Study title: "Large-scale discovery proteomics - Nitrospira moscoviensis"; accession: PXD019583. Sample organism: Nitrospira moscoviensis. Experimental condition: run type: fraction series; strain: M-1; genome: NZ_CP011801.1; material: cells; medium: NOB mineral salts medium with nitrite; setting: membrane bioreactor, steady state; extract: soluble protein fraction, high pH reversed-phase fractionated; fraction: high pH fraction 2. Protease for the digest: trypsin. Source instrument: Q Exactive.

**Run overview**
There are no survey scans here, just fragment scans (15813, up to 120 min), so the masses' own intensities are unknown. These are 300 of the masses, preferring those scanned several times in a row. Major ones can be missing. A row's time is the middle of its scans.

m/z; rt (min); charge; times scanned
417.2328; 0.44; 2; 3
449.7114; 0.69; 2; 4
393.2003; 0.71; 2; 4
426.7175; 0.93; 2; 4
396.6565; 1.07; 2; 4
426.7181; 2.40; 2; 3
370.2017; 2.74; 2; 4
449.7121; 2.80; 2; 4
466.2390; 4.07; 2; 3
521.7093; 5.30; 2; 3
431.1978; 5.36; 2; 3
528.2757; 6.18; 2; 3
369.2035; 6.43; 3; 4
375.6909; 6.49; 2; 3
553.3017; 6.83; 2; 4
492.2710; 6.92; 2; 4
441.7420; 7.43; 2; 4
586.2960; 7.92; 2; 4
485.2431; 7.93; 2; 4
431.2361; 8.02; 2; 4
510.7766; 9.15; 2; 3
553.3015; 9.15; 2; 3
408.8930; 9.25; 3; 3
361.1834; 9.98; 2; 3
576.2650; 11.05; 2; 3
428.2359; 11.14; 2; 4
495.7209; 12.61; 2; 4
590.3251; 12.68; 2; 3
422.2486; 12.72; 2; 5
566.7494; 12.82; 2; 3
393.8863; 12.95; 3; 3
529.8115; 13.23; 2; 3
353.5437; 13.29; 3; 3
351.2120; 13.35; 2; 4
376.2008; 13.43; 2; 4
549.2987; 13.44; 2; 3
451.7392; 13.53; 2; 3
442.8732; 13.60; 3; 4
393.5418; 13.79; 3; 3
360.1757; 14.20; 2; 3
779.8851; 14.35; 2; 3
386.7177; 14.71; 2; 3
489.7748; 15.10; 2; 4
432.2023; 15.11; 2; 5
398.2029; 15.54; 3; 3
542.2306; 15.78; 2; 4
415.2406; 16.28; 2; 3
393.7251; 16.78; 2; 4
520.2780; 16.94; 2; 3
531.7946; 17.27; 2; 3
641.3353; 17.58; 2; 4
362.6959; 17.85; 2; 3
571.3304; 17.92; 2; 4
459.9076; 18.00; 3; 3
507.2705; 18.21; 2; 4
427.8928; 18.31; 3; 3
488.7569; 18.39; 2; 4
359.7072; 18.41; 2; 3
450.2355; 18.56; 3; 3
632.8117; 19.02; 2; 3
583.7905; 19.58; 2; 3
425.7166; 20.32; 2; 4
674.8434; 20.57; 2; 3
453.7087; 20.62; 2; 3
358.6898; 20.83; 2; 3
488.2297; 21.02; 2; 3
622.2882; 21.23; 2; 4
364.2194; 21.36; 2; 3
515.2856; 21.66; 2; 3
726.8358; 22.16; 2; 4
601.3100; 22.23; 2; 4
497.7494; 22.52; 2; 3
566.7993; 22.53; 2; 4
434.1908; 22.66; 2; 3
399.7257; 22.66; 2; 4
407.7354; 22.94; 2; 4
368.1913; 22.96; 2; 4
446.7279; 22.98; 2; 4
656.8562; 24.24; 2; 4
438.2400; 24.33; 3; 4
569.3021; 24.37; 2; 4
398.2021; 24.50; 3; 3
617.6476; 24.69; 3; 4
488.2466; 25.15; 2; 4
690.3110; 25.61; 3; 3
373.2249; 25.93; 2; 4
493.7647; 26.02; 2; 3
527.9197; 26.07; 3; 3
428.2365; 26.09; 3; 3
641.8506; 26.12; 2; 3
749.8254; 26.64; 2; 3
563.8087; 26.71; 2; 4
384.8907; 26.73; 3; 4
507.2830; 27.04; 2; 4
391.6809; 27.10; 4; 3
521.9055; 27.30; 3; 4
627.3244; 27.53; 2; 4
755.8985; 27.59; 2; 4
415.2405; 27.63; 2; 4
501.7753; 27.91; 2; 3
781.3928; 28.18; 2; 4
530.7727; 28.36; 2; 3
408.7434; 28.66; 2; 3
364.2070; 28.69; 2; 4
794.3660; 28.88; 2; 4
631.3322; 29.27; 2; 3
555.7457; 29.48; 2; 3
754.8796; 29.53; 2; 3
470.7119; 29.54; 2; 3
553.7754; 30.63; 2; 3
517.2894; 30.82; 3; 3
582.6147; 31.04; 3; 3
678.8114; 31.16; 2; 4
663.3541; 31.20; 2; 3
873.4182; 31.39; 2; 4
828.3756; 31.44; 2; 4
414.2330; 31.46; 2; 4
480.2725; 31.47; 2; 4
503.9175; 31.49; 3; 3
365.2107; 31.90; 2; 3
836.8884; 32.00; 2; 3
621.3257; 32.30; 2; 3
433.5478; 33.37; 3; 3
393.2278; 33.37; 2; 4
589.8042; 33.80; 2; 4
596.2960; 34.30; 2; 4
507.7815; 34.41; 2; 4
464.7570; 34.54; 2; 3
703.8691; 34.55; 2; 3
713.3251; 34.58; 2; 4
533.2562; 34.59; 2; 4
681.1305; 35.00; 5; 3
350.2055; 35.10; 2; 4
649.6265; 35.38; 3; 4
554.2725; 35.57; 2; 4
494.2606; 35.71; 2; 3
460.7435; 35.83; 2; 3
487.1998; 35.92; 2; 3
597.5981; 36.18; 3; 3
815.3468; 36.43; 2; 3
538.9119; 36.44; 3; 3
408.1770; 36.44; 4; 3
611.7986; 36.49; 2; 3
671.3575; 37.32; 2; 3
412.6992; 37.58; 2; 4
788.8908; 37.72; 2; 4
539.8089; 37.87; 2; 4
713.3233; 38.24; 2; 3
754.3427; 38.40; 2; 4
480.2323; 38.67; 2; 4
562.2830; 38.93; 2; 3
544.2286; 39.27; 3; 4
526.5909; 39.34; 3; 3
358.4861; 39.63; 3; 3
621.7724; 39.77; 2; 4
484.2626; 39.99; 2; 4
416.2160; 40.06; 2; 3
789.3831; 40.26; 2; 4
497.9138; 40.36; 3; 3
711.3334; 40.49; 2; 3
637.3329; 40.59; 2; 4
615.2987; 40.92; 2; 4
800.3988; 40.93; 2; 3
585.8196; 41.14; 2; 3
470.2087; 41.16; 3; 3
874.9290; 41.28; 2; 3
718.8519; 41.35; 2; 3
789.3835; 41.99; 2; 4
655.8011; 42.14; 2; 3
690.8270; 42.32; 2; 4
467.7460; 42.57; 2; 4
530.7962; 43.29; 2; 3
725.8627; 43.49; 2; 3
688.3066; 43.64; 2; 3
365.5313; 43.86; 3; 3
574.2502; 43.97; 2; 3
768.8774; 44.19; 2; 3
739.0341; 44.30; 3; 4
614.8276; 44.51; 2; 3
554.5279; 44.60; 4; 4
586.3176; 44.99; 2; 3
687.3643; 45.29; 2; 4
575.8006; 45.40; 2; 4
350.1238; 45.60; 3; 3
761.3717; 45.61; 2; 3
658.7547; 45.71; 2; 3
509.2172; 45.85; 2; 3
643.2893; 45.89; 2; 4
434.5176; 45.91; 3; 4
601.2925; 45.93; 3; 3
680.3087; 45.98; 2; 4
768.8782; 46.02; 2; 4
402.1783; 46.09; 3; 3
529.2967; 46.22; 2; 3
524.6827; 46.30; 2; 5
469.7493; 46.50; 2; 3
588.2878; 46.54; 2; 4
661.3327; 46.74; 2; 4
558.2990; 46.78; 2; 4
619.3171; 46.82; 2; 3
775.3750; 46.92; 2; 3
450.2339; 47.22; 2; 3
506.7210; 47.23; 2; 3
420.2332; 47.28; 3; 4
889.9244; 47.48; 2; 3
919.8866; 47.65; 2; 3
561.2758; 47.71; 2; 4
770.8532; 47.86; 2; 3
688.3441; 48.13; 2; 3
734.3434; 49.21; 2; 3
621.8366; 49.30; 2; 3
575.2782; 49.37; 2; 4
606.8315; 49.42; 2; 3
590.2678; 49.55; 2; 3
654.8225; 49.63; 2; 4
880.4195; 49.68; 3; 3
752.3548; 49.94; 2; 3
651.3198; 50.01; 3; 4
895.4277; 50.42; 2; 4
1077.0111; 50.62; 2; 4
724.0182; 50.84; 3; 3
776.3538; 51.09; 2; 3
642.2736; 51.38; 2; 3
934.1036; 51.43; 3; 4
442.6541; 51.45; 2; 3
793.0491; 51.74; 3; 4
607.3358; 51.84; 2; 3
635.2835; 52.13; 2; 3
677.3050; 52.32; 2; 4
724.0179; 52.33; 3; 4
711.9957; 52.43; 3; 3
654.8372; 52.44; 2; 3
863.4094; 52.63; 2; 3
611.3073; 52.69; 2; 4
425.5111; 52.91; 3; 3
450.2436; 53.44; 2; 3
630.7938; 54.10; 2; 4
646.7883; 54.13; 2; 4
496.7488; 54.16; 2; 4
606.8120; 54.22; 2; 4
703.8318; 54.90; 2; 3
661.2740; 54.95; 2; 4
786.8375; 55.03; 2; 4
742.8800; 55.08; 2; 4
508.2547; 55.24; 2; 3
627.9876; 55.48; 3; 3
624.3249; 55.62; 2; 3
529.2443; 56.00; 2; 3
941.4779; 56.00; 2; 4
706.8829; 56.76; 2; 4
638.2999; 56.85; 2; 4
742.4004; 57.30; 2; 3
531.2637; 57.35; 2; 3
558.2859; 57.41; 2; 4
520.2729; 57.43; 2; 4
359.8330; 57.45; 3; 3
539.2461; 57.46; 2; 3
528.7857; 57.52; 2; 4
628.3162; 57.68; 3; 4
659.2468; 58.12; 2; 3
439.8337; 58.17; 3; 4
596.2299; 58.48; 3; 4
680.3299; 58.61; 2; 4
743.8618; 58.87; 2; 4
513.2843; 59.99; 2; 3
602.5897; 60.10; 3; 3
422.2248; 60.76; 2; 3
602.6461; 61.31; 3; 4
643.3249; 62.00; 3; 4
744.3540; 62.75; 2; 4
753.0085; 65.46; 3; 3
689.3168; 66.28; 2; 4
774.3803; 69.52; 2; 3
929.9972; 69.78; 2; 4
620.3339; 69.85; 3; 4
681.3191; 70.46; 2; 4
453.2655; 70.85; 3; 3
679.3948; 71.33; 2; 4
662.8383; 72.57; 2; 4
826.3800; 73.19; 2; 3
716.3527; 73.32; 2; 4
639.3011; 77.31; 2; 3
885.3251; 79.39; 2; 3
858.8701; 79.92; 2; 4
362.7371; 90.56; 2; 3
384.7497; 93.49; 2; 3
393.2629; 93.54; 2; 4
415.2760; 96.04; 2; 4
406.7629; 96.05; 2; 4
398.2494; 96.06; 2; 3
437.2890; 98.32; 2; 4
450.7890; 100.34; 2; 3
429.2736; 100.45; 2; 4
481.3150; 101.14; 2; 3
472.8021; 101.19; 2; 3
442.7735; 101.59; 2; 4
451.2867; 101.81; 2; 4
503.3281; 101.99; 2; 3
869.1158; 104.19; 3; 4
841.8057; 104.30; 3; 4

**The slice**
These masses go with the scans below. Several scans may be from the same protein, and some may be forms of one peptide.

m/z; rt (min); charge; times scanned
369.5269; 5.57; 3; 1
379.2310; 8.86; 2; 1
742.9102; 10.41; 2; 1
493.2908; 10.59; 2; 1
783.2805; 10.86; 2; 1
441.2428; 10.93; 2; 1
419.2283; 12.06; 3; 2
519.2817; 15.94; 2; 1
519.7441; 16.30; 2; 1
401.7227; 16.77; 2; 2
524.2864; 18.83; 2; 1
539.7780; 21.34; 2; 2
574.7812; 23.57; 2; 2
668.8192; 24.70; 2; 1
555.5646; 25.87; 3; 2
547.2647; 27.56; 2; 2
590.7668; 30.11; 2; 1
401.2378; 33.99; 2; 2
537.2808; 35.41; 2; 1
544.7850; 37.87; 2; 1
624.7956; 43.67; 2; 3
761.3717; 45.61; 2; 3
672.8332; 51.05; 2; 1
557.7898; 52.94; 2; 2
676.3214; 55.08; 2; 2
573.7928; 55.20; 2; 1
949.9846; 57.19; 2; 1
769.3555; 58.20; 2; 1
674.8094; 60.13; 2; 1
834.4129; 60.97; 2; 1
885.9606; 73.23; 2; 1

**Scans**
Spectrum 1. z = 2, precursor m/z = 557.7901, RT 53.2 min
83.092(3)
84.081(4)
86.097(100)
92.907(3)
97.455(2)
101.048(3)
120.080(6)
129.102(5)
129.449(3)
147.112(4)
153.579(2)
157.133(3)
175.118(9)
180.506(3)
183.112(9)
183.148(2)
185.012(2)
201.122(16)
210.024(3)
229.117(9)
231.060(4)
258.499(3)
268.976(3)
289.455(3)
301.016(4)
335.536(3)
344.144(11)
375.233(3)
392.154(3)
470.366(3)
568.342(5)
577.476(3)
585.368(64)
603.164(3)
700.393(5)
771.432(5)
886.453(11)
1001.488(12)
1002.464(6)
Possible peptides:
1) IDDADPLSLR 0.99
Protein: Putative Peptidylprolyl isomerase (NITMOv2_4629, A0A0K2GJ80)
Explained peaks: y1 175.118, y3 375.233, y5 585.368, y6 700.393, y7 771.432, y8 886.453, y9 1001.488, b2 229.117, b3 344.144, y5-NH3 568.342, a2 201.122, internal DD 231.060, imm(L/I) 86.097

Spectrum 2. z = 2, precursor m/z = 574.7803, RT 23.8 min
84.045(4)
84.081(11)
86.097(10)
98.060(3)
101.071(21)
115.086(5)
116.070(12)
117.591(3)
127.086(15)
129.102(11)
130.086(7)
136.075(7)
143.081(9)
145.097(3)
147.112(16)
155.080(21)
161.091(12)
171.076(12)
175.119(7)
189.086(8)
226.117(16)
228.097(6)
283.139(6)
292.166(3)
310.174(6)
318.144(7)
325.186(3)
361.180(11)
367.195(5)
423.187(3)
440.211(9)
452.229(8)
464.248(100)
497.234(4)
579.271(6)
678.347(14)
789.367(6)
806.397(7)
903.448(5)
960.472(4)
Possible peptides:
1) STGPQVDPGYK 0.99
Protein: Putative dCTP deaminase (NITMOv2_3786, A0A0K2GHR9)
Explained peaks: y1 147.112, y2 310.174, y3 367.195, y4 464.248, y5 579.271, y6 678.347, y7 806.397, y8 903.448, y8 2+ 452.229, y9 960.472, b2 189.086, y1-H2O 129.102, y1-NH3 130.086, y2-H2O 292.166, y7-NH3 789.367, b2-H2O 171.076, b3-H2O 228.097, a2 161.091, internal GP-CO 127.086, internal GP 155.080, internal PQ 226.117, internal GPQ 283.139, internal PGY 318.144, internal PQV 325.186, internal PQVD 440.211, imm(Q-NH3) 84.045, imm(K-NH3) 84.081, imm(Q) 101.071, imm(Y) 136.075

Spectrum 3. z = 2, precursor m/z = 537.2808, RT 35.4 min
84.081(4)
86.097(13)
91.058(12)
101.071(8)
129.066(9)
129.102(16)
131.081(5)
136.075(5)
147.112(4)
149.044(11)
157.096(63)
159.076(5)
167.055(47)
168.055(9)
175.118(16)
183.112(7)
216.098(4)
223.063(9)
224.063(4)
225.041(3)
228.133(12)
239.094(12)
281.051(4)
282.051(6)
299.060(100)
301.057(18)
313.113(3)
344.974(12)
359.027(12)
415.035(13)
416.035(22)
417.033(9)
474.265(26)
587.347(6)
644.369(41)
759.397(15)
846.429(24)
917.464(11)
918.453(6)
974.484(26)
Possible peptides:
1) VGASDGLGLER 0.99
Protein: Soluble pyridine nucleotide transhydrogenase (sthA, A0A0K2G993)
Explained peaks: y1 175.118, y4 474.265, y5 587.347, y6 644.369, y7 759.397, y8 846.429, y9 917.464, y10 974.484, b2 157.096, b3 228.133, a2 129.102, internal GA-CO 101.071, internal GA 129.066, internal AS-CO 131.081, internal AS 159.076, internal GAS 216.098, imm(L/I) 86.097

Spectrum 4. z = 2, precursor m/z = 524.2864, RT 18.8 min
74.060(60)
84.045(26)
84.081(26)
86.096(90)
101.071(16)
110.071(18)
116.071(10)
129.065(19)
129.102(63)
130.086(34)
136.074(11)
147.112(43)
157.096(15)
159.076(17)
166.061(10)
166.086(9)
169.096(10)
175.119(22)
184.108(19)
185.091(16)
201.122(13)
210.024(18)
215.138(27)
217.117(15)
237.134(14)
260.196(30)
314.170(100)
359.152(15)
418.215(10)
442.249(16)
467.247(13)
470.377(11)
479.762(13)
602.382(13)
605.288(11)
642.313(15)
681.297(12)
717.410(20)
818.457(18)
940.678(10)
Possible peptides:
1) AGTTDTAAVIK 0.99
Protein: Putative Leu/Ile/Val-binding protein, periplasmic-binding component of ABC transport system (NITMOv2_0197, A0A0K2G7P8)
Explained peaks: y1 147.112, y2 260.196, y6 602.382, y7 717.410, y8 818.457, b2 129.065, y1-H2O 129.102, y1-NH3 130.086, y10-H2O 2+ 479.762, a2 101.071, internal DTAA 359.152, imm(T) 74.060, imm(K-NH3) 84.081, imm(L/I) 86.096

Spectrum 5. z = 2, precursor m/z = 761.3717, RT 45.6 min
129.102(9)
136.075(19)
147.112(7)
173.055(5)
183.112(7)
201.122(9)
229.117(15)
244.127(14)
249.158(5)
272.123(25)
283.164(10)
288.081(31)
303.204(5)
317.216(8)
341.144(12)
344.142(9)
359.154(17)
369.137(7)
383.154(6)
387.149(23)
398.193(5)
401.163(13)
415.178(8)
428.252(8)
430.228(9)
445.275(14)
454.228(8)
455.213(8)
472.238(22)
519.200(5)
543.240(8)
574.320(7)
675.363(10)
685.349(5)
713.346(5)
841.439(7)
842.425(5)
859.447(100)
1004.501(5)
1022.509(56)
Possible peptides: no confident match

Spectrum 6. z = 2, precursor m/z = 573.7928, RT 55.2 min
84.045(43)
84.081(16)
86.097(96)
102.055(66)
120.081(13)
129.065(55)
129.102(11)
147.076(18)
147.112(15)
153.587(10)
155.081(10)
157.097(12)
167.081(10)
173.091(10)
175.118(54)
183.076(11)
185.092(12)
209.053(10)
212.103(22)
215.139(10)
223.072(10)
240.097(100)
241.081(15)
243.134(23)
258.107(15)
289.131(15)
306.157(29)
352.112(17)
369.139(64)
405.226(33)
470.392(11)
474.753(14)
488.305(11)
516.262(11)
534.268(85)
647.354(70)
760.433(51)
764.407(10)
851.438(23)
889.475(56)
Possible peptides:
1) EQELLEVMR 0.99
Protein: diguanylate cyclase (NITMOv2_1123, A0A0K2G9L9)
Explained peaks: y1 175.118, y2 306.157, y3 405.226, y4 534.268, y5 647.354, y6 760.433, y7 889.475, b2 258.107, y2-NH3 289.131, y4-H2O 516.262, b2-H2O 240.097, b2-NH3 241.081, b3-H2O 369.139, a1 102.055, internal EL-CO 215.139, internal EL 243.134, imm(E-H2O) 84.045, imm(L/I) 86.097

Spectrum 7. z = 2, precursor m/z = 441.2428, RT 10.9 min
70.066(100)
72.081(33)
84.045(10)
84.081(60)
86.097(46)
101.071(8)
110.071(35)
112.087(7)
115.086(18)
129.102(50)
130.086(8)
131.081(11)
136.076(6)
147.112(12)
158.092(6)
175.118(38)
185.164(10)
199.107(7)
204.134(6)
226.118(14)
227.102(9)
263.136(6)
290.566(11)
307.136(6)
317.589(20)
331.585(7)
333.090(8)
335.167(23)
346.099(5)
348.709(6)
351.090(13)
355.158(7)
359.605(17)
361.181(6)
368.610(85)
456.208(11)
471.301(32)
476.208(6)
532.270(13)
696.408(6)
Possible peptides:
1) LVHEIDR 0.98
Protein: diguanylate cyclase (NITMOv2_1123, A0A0K2G9L9)
Explained peaks: y1 175.118, y4 532.270, y5 2+ 335.167, y1-NH3 158.092, a2 185.164, imm(V) 72.081, imm(E-H2O) 84.045, imm(L/I) 86.097, imm(H) 110.071, imm(R-NH3) 112.087

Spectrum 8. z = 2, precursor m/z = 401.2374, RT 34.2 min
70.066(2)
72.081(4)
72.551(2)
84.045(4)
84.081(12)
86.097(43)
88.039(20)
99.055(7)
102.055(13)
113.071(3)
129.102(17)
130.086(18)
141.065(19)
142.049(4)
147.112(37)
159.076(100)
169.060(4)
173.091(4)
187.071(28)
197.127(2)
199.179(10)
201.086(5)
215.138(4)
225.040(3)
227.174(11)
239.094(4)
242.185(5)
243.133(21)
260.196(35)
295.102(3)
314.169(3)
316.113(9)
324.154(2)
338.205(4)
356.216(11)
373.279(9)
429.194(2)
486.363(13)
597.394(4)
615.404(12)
Possible peptides:
1) DAELIIK 0.99
Protein: Putative Cell division protein DivIVA (NITMOv2_0633, A0A0K2G888)
Explained peaks: y1 147.112, y2 260.196, y3 373.279, y4 486.363, y5 615.404, b2 187.071, b3 316.113, b4 429.194, y1-H2O 129.102, y1-NH3 130.086, y2-H2O 242.185, y5-H2O 597.394, b2-H2O 169.060, a1 88.039, a2 159.076, internal AE-CO 173.091, internal LI-CO 199.179, internal AE 201.086, internal EL-CO 215.138, internal LI 227.174, internal EL 243.133, internal AEL 314.169, internal ELI-H2O 338.205, internal ELI 356.216, imm(E-H2O) 84.045, imm(K-NH3) 84.081, imm(L/I) 86.097, imm(E) 102.055

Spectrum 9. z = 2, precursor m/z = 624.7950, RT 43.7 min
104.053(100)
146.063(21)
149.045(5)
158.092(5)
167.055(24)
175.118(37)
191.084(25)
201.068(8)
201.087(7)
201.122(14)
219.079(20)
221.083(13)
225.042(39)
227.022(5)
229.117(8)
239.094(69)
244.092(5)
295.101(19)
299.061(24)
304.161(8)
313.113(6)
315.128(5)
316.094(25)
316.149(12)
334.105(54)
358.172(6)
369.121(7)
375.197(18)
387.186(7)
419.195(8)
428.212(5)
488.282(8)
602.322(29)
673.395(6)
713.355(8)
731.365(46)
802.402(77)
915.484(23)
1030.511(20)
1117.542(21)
Possible peptides:
1) MSDLAENIAER 0.99
Protein: Phosphate-specific transport system accessory protein PhoU (phoU, A0A0K2GJG8)
Explained peaks: y1 175.118, y2 304.161, y3 375.197, y4 488.282, y5 602.322, y6 731.365, y7 802.402, y8 915.484, y9 1030.511, y10 1117.542, b2 219.079, b3 334.105, y1-NH3 158.092, y3-NH3 358.172, y6-H2O 713.355, b2-H2O 201.068, b3-H2O 316.094, a2 191.084, internal AE 201.087, internal DL-CO 201.122, internal DL 229.117, internal EN 244.092, internal AEN 315.128, internal SDL 316.149, internal SDLA 387.186, internal LAEN 428.212, imm(M) 104.053

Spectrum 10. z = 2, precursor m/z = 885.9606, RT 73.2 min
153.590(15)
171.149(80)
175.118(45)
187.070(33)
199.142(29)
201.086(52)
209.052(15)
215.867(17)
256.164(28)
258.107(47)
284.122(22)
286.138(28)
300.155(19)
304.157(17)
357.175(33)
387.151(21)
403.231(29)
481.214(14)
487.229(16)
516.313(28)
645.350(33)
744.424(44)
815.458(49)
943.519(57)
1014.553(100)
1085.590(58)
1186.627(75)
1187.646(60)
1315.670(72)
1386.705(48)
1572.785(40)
Possible peptides:
1) VVGEAETAAQAVELVER 0.99
Protein: Transcriptional regulatory protein DevR (DosR) (devR, A0A0K2G7Q0)
Explained peaks: y1 175.118, y2 304.157, y3 403.231, y4 516.313, y5 645.350, y6 744.424, y7 815.458, y8 943.519, y9 1014.553, y10 1085.590, y11 1186.627, y12 1315.670, y13 1386.705, y15 1572.785, b2 199.142, b3 256.164, a2 171.149, internal GE 187.070, internal EA 201.086, internal GEA 258.107, internal VGE 286.138, internal AVE 300.155, internal VGEA 357.175, internal GEAE 387.151

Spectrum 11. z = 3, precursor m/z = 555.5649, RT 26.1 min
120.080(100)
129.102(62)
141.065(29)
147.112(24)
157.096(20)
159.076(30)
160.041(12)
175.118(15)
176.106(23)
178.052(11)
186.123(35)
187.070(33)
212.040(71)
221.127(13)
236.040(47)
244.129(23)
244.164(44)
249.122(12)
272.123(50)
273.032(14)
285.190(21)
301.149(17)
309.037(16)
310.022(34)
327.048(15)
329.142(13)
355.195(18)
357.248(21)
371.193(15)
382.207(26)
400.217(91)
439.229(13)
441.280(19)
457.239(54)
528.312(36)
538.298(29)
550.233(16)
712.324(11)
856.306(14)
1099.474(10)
Possible peptides:
1) GEFTMGSNEHSDEPK 0.90
Protein: Sulfatase-modifying factor enzyme-like domain-containing protein (NITMOv2_0132, A0A0K2G7I8)
Explained peaks: y1 147.112, y2 244.164, y6 712.324, y10 2+ 550.233, b2 187.070, y1-H2O 129.102, y3-H2O 355.195, a2 159.076, imm(F) 120.080

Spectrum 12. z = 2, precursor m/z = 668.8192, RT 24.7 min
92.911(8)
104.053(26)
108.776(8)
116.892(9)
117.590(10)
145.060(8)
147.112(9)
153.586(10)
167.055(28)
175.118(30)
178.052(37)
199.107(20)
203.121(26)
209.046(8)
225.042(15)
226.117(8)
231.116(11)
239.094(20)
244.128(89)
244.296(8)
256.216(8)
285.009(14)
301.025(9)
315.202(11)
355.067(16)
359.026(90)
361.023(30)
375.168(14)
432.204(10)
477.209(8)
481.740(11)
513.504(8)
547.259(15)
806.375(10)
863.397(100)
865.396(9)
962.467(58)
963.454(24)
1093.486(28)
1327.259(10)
Possible peptides:
1) SGVMVGENEMKR 0.99
Protein: Putative Peptidylprolyl isomerase (NITMOv2_4629, A0A0K2GJ80)
Explained peaks: y1 175.118, y6 806.375, y7 863.397, y7 2+ 432.204, y8 962.467, y8 2+ 481.740, y9 2+ 547.259, b2 145.060, b3 244.128, b4 375.168, b3-H2O 226.117, internal VM-CO 203.121, internal VM 231.116, imm(M) 104.053

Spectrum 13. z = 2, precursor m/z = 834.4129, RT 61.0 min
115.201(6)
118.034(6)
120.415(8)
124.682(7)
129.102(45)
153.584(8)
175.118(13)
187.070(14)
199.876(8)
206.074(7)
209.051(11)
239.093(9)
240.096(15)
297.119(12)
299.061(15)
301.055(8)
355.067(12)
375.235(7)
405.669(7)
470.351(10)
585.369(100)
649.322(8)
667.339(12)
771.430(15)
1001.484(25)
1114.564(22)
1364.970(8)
Relative to scan 1, this peptide measures about 553.25 Da heavier. Shared peaks include that scan's y1, y3, y5, y7 and y9.
Possible peptides:
1) (pyro)-QQGEKIDDADPLSLR 0.99
Protein: Putative Peptidylprolyl isomerase (NITMOv2_4629, A0A0K2GJ80)
Explained peaks: y1 175.118, y3 375.235, y5 585.369, y7 771.430, y9 1001.484, y10 1114.564, b2 240.096, b3 297.119, b6 667.339, b6-H2O 649.322, internal GE 187.070

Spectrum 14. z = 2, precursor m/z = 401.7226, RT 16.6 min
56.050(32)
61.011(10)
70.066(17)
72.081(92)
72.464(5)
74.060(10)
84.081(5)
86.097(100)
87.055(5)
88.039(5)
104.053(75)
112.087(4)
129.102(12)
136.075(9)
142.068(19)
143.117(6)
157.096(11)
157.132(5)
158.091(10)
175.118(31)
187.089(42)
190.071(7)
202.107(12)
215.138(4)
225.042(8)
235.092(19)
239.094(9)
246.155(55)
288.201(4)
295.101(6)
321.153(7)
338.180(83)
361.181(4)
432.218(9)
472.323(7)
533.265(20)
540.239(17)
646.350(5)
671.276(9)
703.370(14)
Possible peptides:
1) VGLTADAR 0.99
Protein: Soluble pyridine nucleotide transhydrogenase (sthA, A0A0K2G993)
Explained peaks: y1 175.118, y2 246.155, y3 361.181, y4 432.218, y5 533.265, y6 646.350, y7 703.370, b2 157.096, y1-NH3 158.091, a2 129.102, internal LT 215.138, imm(V) 72.081, imm(T) 74.060, imm(L/I) 86.097, imm(D) 88.039, imm(R-NH3) 112.087

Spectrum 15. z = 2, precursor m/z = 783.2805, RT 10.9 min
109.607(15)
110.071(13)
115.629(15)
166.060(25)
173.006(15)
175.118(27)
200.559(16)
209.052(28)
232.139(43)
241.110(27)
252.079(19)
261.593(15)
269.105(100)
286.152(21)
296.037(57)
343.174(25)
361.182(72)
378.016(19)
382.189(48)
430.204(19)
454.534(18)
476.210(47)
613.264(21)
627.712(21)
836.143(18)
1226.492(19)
Possible peptides: no confident match

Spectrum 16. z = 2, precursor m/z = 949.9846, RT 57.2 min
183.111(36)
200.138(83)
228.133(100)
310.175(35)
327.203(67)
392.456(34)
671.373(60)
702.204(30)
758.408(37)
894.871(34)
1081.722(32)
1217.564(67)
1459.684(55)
Possible peptides:
1) QVVILEADDASSPEQAVK 0.90
Protein: Putative Leu/Ile/Val-binding protein, periplasmic-binding component of ABC transport system (NITMOv2_0197, A0A0K2G7P8)
Explained peaks: y6 671.373, y7 758.408, y12 1217.564, y14 1459.684, b2 228.133, b3 327.203, b3-NH3 310.175, a2 200.138

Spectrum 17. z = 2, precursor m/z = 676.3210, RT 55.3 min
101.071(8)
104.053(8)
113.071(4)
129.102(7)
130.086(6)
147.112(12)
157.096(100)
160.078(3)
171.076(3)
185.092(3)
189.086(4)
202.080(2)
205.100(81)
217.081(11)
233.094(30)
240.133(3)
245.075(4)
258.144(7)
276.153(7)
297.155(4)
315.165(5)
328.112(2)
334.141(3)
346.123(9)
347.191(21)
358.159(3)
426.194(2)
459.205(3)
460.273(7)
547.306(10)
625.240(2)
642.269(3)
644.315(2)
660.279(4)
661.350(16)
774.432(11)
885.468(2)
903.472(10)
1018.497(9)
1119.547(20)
Possible peptides:
1) TMTDELNSIAEK 0.99
Protein: C-methyltransferase (NITMOv2_3502, A0A0K2GGB2)
Explained peaks: y1 147.112, y2 276.153, y3 347.191, y4 460.273, y5 547.306, y6 661.350, y7 774.432, y8 903.472, y9 1018.497, y10 1119.547, b2 233.094, b3 334.141, y1-H2O 129.102, y1-NH3 130.086, y2-H2O 258.144, y6-NH3 644.315, y8-H2O 885.468, a2 205.100, internal TD-CO 189.086, internal NS 202.080, internal TD 217.081, internal DE 245.075, internal LNS-H2O 297.155, internal LNS 315.165, internal TDE-H2O 328.112, internal TDE 346.123, internal DEL 358.159, internal TDEL 459.205, imm(M) 104.053

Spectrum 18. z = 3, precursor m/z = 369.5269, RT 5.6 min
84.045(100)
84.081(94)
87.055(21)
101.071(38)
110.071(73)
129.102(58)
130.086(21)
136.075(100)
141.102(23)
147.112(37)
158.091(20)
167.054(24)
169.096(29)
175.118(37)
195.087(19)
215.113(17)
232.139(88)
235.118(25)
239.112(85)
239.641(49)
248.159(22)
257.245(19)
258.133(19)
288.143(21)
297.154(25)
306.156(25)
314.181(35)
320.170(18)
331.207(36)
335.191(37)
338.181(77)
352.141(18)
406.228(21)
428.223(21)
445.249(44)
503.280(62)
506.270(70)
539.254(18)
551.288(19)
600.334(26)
Possible peptides:
1) KANYGQNVGR 0.99
Protein: Sulfatase-modifying factor enzyme-like domain-containing protein (NITMOv2_0132, A0A0K2G7I8)
Explained peaks: y1 175.118, y2 232.139, y3 331.207, y4 445.249, b3 314.181, y1-NH3 158.091, y2-NH3 215.113, y4-NH3 428.223, b3-NH3 297.154, imm(Q-NH3) 84.045, imm(K-NH3) 84.081, imm(N) 87.055, imm(Q) 101.071, imm(Y) 136.075
Probable co-eluting peptide: TVHPAPPASTK, charge 3, m/z 369.20; its peaks: y1 147.112, y2 248.159, y3 335.191, b3 338.181, y4 406.228, y5 503.280, b5 506.270, y6 600.334

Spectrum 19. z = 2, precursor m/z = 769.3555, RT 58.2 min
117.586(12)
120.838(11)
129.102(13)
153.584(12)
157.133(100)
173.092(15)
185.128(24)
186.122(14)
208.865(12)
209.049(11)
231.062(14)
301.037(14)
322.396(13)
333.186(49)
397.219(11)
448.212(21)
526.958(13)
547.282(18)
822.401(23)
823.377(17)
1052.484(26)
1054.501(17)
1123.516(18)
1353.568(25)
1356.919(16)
Possible peptides:
1) AIDDATEQFVDASR 0.99
Protein: Cobalamin B12-binding/Radical SAM family protein (NITMOv2_4835, A0A0K2GJS1)
Explained peaks: y3 333.186, y4 448.212, y5 547.282, y7 822.401, y9 1052.484, y10 1123.516, y12 1353.568, b2 185.128, a2 157.133, internal AT 173.092

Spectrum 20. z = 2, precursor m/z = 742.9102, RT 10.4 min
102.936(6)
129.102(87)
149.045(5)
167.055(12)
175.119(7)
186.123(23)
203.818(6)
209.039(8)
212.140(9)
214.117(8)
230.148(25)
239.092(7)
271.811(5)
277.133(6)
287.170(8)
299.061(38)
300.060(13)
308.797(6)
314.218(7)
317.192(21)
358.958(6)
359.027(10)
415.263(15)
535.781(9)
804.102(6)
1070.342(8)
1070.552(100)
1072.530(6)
Possible peptides:
1) TKGKPAATQAVDAAR 0.90
Protein: Uncharacterized protein (NITMOv2_4591, A0A0K2GJ39)
Explained peaks: y1 175.119, y3 317.192, y11 1070.552, y11 2+ 535.781, b2 230.148, b3 287.170, b4 415.263, b2-H2O 212.140, internal KG 186.123, internal KGK 314.218

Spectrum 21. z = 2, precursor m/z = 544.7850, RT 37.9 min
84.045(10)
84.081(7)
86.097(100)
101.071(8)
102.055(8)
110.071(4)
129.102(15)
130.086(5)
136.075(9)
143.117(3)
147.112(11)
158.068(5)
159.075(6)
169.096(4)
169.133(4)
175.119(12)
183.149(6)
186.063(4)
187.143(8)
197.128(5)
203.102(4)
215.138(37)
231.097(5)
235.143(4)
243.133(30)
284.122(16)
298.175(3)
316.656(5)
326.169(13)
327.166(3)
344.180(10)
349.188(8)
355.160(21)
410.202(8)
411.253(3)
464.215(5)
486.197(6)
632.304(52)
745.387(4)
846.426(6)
Possible peptides:
1) IETIPADAMK 0.99
Protein: Sigma-54 dependent transcriptional regulator (NITMOv2_0015, A0A0K2G6I8)
Explained peaks: y1 147.112, y3 349.188, y4 464.215, y6 632.304, y6 2+ 316.656, y7 745.387, b2 243.133, b3 344.180, y1-H2O 129.102, y1-NH3 130.086, b3-H2O 326.169, a2 215.138, internal PA 169.096, internal ET-CO 203.102, internal ET 231.097, internal PAD 284.122, internal PADA 355.160, internal PADAM 486.197, imm(E-H2O) 84.045, imm(K-NH3) 84.081, imm(L/I) 86.097, imm(E) 102.055

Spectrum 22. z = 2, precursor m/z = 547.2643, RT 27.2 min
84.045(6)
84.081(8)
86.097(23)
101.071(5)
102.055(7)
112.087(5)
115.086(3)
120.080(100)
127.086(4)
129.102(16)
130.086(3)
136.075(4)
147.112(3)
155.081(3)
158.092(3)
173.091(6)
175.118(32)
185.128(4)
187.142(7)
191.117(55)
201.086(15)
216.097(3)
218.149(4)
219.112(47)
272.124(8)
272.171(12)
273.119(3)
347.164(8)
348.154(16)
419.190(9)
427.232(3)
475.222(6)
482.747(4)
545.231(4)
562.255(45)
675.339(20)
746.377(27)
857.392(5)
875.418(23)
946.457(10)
Possible peptides:
1) FAEAISQGDR 0.99
Protein: Uncharacterized protein (NITMOv2_4591, A0A0K2GJ39)
Explained peaks: y1 175.118, y3 347.164, y4 475.222, y5 562.255, y6 675.339, y7 746.377, y8 875.418, y9 946.457, b2 219.112, b3 348.154, b4 419.190, y1-NH3 158.092, y2-NH3 273.119, y5-NH3 545.231, a2 191.117, internal AE-CO 173.091, internal AI 185.128, internal AE 201.086, internal SQ 216.097, internal AEA 272.124, imm(E-H2O) 84.045, imm(L/I) 86.097, imm(Q) 101.071, imm(E) 102.055, imm(R-NH3) 112.087, imm(F) 120.080

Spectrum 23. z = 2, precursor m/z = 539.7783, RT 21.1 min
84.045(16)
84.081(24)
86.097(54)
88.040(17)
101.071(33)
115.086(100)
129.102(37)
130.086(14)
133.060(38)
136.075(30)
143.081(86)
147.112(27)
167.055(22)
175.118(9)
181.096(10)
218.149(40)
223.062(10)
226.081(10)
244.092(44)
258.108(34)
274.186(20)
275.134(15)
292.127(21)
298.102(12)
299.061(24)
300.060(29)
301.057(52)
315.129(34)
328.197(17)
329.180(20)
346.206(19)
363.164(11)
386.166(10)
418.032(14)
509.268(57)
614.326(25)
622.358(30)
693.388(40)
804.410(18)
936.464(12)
Possible peptides:
1) AADQALYQAK 0.99
Protein: diguanylate cyclase (NITMOv2_1123, A0A0K2G9L9)
Explained peaks: y1 147.112, y2 218.149, y3 346.206, y4 509.268, y5 622.358, y6 693.388, y8 936.464, b2 143.081, b3 258.108, b4 386.166, y1-H2O 129.102, y1-NH3 130.086, y3-H2O 328.197, y3-NH3 329.180, y7-NH3 804.410, a2 115.086, internal DQ 244.092, internal YQ 292.127, internal ADQ 315.129, internal YQA 363.164, imm(Q-NH3) 84.045, imm(K-NH3) 84.081, imm(L/I) 86.097, imm(D) 88.040, imm(Q) 101.071, imm(Y) 136.075

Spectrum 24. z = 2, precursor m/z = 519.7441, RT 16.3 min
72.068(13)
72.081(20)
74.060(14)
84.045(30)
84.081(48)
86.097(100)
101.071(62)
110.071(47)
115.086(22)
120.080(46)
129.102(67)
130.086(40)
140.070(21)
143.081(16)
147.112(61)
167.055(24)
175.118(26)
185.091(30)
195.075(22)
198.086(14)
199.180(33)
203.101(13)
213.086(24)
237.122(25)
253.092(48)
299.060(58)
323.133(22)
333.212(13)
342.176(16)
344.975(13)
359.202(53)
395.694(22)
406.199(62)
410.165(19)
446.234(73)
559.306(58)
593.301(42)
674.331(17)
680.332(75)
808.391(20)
Possible peptides:
1) ETQSFSPSR 0.99
Protein: Transcriptional regulatory protein DevR (DosR) (devR, A0A0K2G7Q0)
Explained peaks: y1 175.118, y3 359.202, y4 446.234, y5 593.301, y6 680.332, y7 808.391, y3-NH3 342.176, y7-H2O 2+ 395.694, b2-H2O 213.086, a2 203.101, imm(T) 74.060, imm(E-H2O) 84.045, imm(Q) 101.071, imm(F) 120.080

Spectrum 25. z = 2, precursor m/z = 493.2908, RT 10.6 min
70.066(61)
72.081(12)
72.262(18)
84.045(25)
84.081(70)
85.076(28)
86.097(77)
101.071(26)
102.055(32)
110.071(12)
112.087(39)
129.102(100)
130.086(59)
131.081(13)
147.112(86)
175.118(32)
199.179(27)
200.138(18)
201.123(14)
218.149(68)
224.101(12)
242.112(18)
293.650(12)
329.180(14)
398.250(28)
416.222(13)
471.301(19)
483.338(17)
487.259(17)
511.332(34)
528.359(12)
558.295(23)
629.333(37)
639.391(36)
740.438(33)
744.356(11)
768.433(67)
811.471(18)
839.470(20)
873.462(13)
Possible peptides:
1) RLQLQEAK 0.99
Protein: Putative Peptidylprolyl isomerase (NITMOv2_4629, A0A0K2GJ80)
Explained peaks: y1 147.112, y2 218.149, b3 398.250, b4 511.332, b5 639.391, b6 768.433, b7 839.470, y1-H2O 129.102, y1-NH3 130.086, y2-H2O 200.138, y2-NH3 201.123, y3-H2O 329.180, y7-H2O 811.471, a4 483.338, a6 740.438, imm(E-H2O) 84.045, imm(K-NH3) 84.081, imm(L/I) 86.097, imm(Q) 101.071, imm(E) 102.055, imm(R-NH3) 112.087
Probable co-eluting peptide: GTTVAAAGPSR, charge 2, m/z 494.26; its peaks: y1 175.118, y4 416.222, y5 487.259, y6 558.295, y7 629.333

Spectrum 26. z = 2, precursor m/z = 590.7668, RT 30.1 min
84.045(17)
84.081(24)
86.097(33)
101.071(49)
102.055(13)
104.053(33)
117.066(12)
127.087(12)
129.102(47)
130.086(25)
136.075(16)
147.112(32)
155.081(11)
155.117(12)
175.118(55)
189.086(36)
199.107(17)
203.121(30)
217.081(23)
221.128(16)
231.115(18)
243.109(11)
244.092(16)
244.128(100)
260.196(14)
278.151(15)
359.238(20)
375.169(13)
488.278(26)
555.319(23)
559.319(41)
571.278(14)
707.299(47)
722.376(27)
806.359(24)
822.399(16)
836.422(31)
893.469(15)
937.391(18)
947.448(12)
Compared with scan 12, the neutral mass is about 156.10 Da lighter. The peaks in common include scan 12's b3 and b4. Shifted by that mass: that scan's y7 to 707.299 (y6 here), y8 to 806.359 (y7 here).
Possible peptides:
1) SGVMVGENEMK 0.99
Protein: Putative Peptidylprolyl isomerase (NITMOv2_4629, A0A0K2GJ80)
Explained peaks: y1 147.112, y2 278.151, y6 707.299, y7 806.359, b3 244.128, b4 375.169, y1-H2O 129.102, y1-NH3 130.086, a2 117.066, imm(E-H2O) 84.045, imm(K-NH3) 84.081, imm(E) 102.055, imm(M) 104.053
Probable co-eluting peptide: SEQNYAEAIR, charge 2, m/z 590.78; its peaks: y1 175.118, b2 217.081, y3 359.238, y4 488.278, y5 559.319, y6 722.376, y7 836.422

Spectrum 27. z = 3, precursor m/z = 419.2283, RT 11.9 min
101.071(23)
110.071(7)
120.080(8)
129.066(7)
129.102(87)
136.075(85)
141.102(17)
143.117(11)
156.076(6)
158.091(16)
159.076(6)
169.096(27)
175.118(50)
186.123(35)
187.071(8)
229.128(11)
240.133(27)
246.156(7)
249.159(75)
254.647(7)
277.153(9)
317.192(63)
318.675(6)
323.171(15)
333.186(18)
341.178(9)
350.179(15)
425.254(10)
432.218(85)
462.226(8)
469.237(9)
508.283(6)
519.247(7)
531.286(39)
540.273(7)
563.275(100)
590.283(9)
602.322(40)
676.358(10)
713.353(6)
Relative to scan 20, the neutral mass is about 229.14 Da lighter. Recurring here: that scan's y1 and y3. Moved by the same mass: that scan's b4 to 186.123 (b2 here).
Possible peptides:
1) GKPAATQAVDAAR 0.99
Protein: Uncharacterized protein (NITMOv2_4591, A0A0K2GJ39)
Explained peaks: y1 175.118, y2 246.156, y3 317.192, y4 432.218, y5 531.286, y6 602.322, b2 186.123, y1-NH3 158.091, y2-NH3 229.128, y7-NH3 713.353, b2-NH3 169.096, b6-H2O 508.283, b6-H2O 2+ 254.647, b7-H2O 2+ 318.675, internal DA-CO 159.076, internal DA 187.071, internal PAA 240.133, internal PAAT 341.178, internal PAATQ 469.237, internal PAATQA 540.273, imm(Q) 101.071
Probable co-eluting peptide: YITEGTR, charge 2, m/z 420.21; its peaks: b2 277.153, y3 333.186, y4 462.226, y5 563.275, y6 676.358

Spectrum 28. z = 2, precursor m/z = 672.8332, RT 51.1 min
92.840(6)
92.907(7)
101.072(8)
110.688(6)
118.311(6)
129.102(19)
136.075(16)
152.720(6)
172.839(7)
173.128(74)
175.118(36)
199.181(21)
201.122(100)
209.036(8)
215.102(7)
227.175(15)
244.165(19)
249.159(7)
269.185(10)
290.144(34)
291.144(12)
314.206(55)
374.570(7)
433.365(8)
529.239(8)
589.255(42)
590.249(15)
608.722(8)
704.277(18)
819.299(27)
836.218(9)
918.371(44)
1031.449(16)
Possible peptides:
1) SILIVDDSPDDR 0.99
Protein: diguanylate cyclase (NITMOv2_1123, A0A0K2G9L9)
Explained peaks: y1 175.118, y2 290.144, y5 589.255, y6 704.277, y7 819.299, y8 918.371, y9 1031.449, b2 201.122, b3 314.206, a2 173.128, internal IL-CO 199.181, internal VD 215.102, internal IL 227.175

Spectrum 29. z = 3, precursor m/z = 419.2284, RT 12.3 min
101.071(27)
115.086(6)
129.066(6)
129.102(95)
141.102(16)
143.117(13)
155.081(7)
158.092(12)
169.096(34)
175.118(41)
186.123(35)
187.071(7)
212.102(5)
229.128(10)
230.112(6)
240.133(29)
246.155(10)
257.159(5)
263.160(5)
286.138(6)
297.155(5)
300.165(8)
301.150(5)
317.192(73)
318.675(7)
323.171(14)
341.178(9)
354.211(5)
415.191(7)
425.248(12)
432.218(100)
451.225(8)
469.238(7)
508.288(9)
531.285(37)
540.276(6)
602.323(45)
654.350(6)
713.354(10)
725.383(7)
The same precursor as scan 27 and at about the same time. Recurring here: scan 27's b2, y1, y2, y3, y4, y5 and y6.
Possible peptides:
1) GKPAATQAVDAAR 0.98
Protein: Uncharacterized protein (NITMOv2_4591, A0A0K2GJ39)
Explained peaks: y1 175.118, y2 246.155, y3 317.192, y4 432.218, y5 531.285, y6 602.323, b2 186.123, b4 354.211, b5 425.248, b7 654.350, b8 725.383, y1-NH3 158.092, y2-NH3 229.128, y3-NH3 300.165, y4-NH3 415.191, y7-NH3 713.354, b2-NH3 169.096, b6-H2O 508.288, b7-H2O 2+ 318.675, internal DA 187.071, internal TQ-H2O 212.102, internal TQ 230.112, internal PAA 240.133, internal AVD 286.138, internal ATQ 301.150, internal PAAT 341.178, internal PAATQ 469.238, internal PAATQA 540.276, imm(Q) 101.071

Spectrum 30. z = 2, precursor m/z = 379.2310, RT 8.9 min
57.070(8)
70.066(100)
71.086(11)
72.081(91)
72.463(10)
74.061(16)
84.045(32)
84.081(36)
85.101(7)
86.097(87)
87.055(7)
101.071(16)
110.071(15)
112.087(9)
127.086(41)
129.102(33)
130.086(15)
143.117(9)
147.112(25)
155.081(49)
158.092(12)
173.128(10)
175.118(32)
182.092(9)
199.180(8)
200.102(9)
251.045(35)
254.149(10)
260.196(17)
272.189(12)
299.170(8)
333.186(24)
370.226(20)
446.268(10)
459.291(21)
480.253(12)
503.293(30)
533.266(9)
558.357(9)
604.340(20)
Possible peptides:
1) QAVAQLK 0.95
Protein: Putative Peptidylprolyl isomerase (NITMOv2_4629, A0A0K2GJ80)
Explained peaks: y1 147.112, y2 260.196, y4 459.291, y5 558.357, b2 200.102, b3 299.170, y1-H2O 129.102, y1-NH3 130.086, b2-H2O 182.092, b5-H2O 480.253, a1 101.071, parent-H2O 2+ 370.226, imm(V) 72.081, imm(Q-NH3) 84.045, imm(K-NH3) 84.081, imm(L/I) 86.097
Probable co-eluting peptide: GPTGIGTR, charge 2, m/z 379.71; its peaks: b2 155.081, y1 175.118, y3 333.186, y4 446.268, y5 503.293, y6 604.340

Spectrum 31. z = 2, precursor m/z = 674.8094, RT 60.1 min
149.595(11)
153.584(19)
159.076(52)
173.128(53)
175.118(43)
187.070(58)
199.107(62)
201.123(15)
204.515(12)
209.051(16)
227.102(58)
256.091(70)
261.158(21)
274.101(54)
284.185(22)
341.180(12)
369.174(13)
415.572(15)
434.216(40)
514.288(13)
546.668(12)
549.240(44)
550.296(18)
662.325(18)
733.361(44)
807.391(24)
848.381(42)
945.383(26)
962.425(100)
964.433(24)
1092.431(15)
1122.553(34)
Possible peptides:
1) DASINDAIDQMR 0.99
Protein: UvrABC system protein B (uvrB, A0A0K2GG86)
Explained peaks: y1 175.118, y3 434.216, y4 549.240, y5 662.325, y6 733.361, y7 848.381, y8 962.425, b2 187.070, b3 274.101, b3-H2O 256.091, b4-H2O 369.174, a2 159.076, internal SI-CO 173.128, internal SI 201.123

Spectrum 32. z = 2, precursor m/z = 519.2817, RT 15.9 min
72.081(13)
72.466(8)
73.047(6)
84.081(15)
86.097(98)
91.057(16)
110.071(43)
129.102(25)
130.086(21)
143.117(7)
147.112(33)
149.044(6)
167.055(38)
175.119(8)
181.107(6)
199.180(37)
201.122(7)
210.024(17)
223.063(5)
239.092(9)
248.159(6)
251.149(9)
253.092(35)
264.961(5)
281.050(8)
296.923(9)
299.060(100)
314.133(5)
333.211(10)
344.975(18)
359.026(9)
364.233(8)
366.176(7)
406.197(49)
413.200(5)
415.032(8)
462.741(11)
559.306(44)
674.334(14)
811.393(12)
Possible peptides:
1) ILHDPESVK 0.99
Protein: Uncharacterized protein (NITMOv2_4591, A0A0K2GJ39)
Explained peaks: y1 147.112, y3 333.211, y5 559.306, y6 674.334, y7 811.393, y7 2+ 406.197, y8 2+ 462.741, b3 364.233, y1-H2O 129.102, y1-NH3 130.086, a2 199.180, internal LH 251.149, internal HD 253.092, internal PES 314.133, internal LHD 366.176, internal PESV 413.200, imm(V) 72.081, imm(K-NH3) 84.081, imm(L/I) 86.097, imm(H) 110.071

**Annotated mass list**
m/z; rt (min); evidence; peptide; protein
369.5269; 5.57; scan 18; KANYGQNVGR; Sulfatase-modifying factor enzyme-like domain-containing protein (A0A0K2G7I8)
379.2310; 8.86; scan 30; QAVAQLK; Putative Peptidylprolyl isomerase (A0A0K2GJ80)
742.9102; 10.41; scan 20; TKGKPAATQAVDAAR; Uncharacterized protein (A0A0K2GJ39)
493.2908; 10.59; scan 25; RLQLQEAK; Putative Peptidylprolyl isomerase (A0A0K2GJ80)
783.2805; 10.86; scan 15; unlabelled; -
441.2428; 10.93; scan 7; LVHEIDR; diguanylate cyclase (A0A0K2G9L9)
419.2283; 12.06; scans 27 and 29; GKPAATQAVDAAR; Uncharacterized protein (A0A0K2GJ39)
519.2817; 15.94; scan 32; ILHDPESVK; Uncharacterized protein (A0A0K2GJ39)
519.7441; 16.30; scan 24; ETQSFSPSR; devR
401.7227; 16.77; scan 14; VGLTADAR; sthA
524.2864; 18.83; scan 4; AGTTDTAAVIK; Putative Leu/Ile/Val-binding protein, periplasmic-binding component of ABC transport system (A0A0K2G7P8)
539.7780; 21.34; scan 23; AADQALYQAK; diguanylate cyclase (A0A0K2G9L9)
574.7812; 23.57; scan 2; STGPQVDPGYK; Putative dCTP deaminase (A0A0K2GHR9)
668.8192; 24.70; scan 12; SGVMVGENEMKR; Putative Peptidylprolyl isomerase (A0A0K2GJ80)
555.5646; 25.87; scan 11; GEFTMGSNEHSDEPK; Sulfatase-modifying factor enzyme-like domain-containing protein (A0A0K2G7I8)
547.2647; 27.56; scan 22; FAEAISQGDR; Uncharacterized protein (A0A0K2GJ39)
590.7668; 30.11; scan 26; SGVMVGENEMK; Putative Peptidylprolyl isomerase (A0A0K2GJ80)
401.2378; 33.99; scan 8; DAELIIK; Putative Cell division protein DivIVA (A0A0K2G888)
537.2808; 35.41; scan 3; VGASDGLGLER; sthA
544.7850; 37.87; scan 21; IETIPADAMK; Sigma-54 dependent transcriptional regulator (A0A0K2G6I8)
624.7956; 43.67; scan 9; MSDLAENIAER; phoU
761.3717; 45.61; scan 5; unlabelled; -
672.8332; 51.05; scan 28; SILIVDDSPDDR; diguanylate cyclase (A0A0K2G9L9)
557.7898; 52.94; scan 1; IDDADPLSLR; Putative Peptidylprolyl isomerase (A0A0K2GJ80)
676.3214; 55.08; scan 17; TMTDELNSIAEK; C-methyltransferase (A0A0K2GGB2)
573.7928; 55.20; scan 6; EQELLEVMR; diguanylate cyclase (A0A0K2G9L9)
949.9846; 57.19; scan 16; QVVILEADDASSPEQAVK; Putative Leu/Ile/Val-binding protein, periplasmic-binding component of ABC transport system (A0A0K2G7P8)
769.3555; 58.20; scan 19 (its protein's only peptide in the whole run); AIDDATEQFVDASR; Cobalamin B12-binding/Radical SAM family protein (A0A0K2GJS1) (rests on one peptide)
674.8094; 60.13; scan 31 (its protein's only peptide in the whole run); DASINDAIDQMR; uvrB (rests on one peptide)
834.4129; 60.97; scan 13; (pyro)-QQGEKIDDADPLSLR; Putative Peptidylprolyl isomerase (A0A0K2GJ80)
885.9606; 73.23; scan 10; VVGEAETAAQAVELVER; devR

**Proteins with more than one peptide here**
- Scans 1, 12, 13, 25, 26 and 30: 6 peptides of Putative Peptidylprolyl isomerase (NITMOv2_4629, A0A0K2GJ80). These scans cover residues 99-106, 119-140 and 158-169 of its 325 residues.
- Scans 3 and 14: 2 peptides of Soluble pyridine nucleotide transhydrogenase (sthA, A0A0K2G993). These scans cover residues 270-288 of its 467 residues.
- Scans 4 and 16: 2 peptides of Putative Leu/Ile/Val-binding protein, periplasmic-binding component of ABC transport system (NITMOv2_0197, A0A0K2G7P8). These scans cover residues 84-101 and 338-348 of its 413 residues.
- Scans 6, 7, 23 and 28: 4 peptides of diguanylate cyclase (NITMOv2_1123, A0A0K2G9L9). These scans cover residues 2-13, 128-134, 139-147 and 303-312 of its 334 residues.
- Scans 10 and 24: 2 peptides of Transcriptional regulatory protein DevR (DosR) (devR, A0A0K2G7Q0). These scans cover residues 33-49 and 214-222 of its 224 residues.
- Scans 11 and 18: 2 peptides of Sulfatase-modifying factor enzyme-like domain-containing protein (NITMOv2_0132, A0A0K2G7I8). These scans cover residues 41-55 and 150-159 of its 321 residues.
- Scans 20, 22, 27, 29 and 32: 4 peptides of Uncharacterized protein (NITMOv2_4591, A0A0K2GJ39). These scans cover residues 36-50, 52-61 and 465-473 of its 566 residues.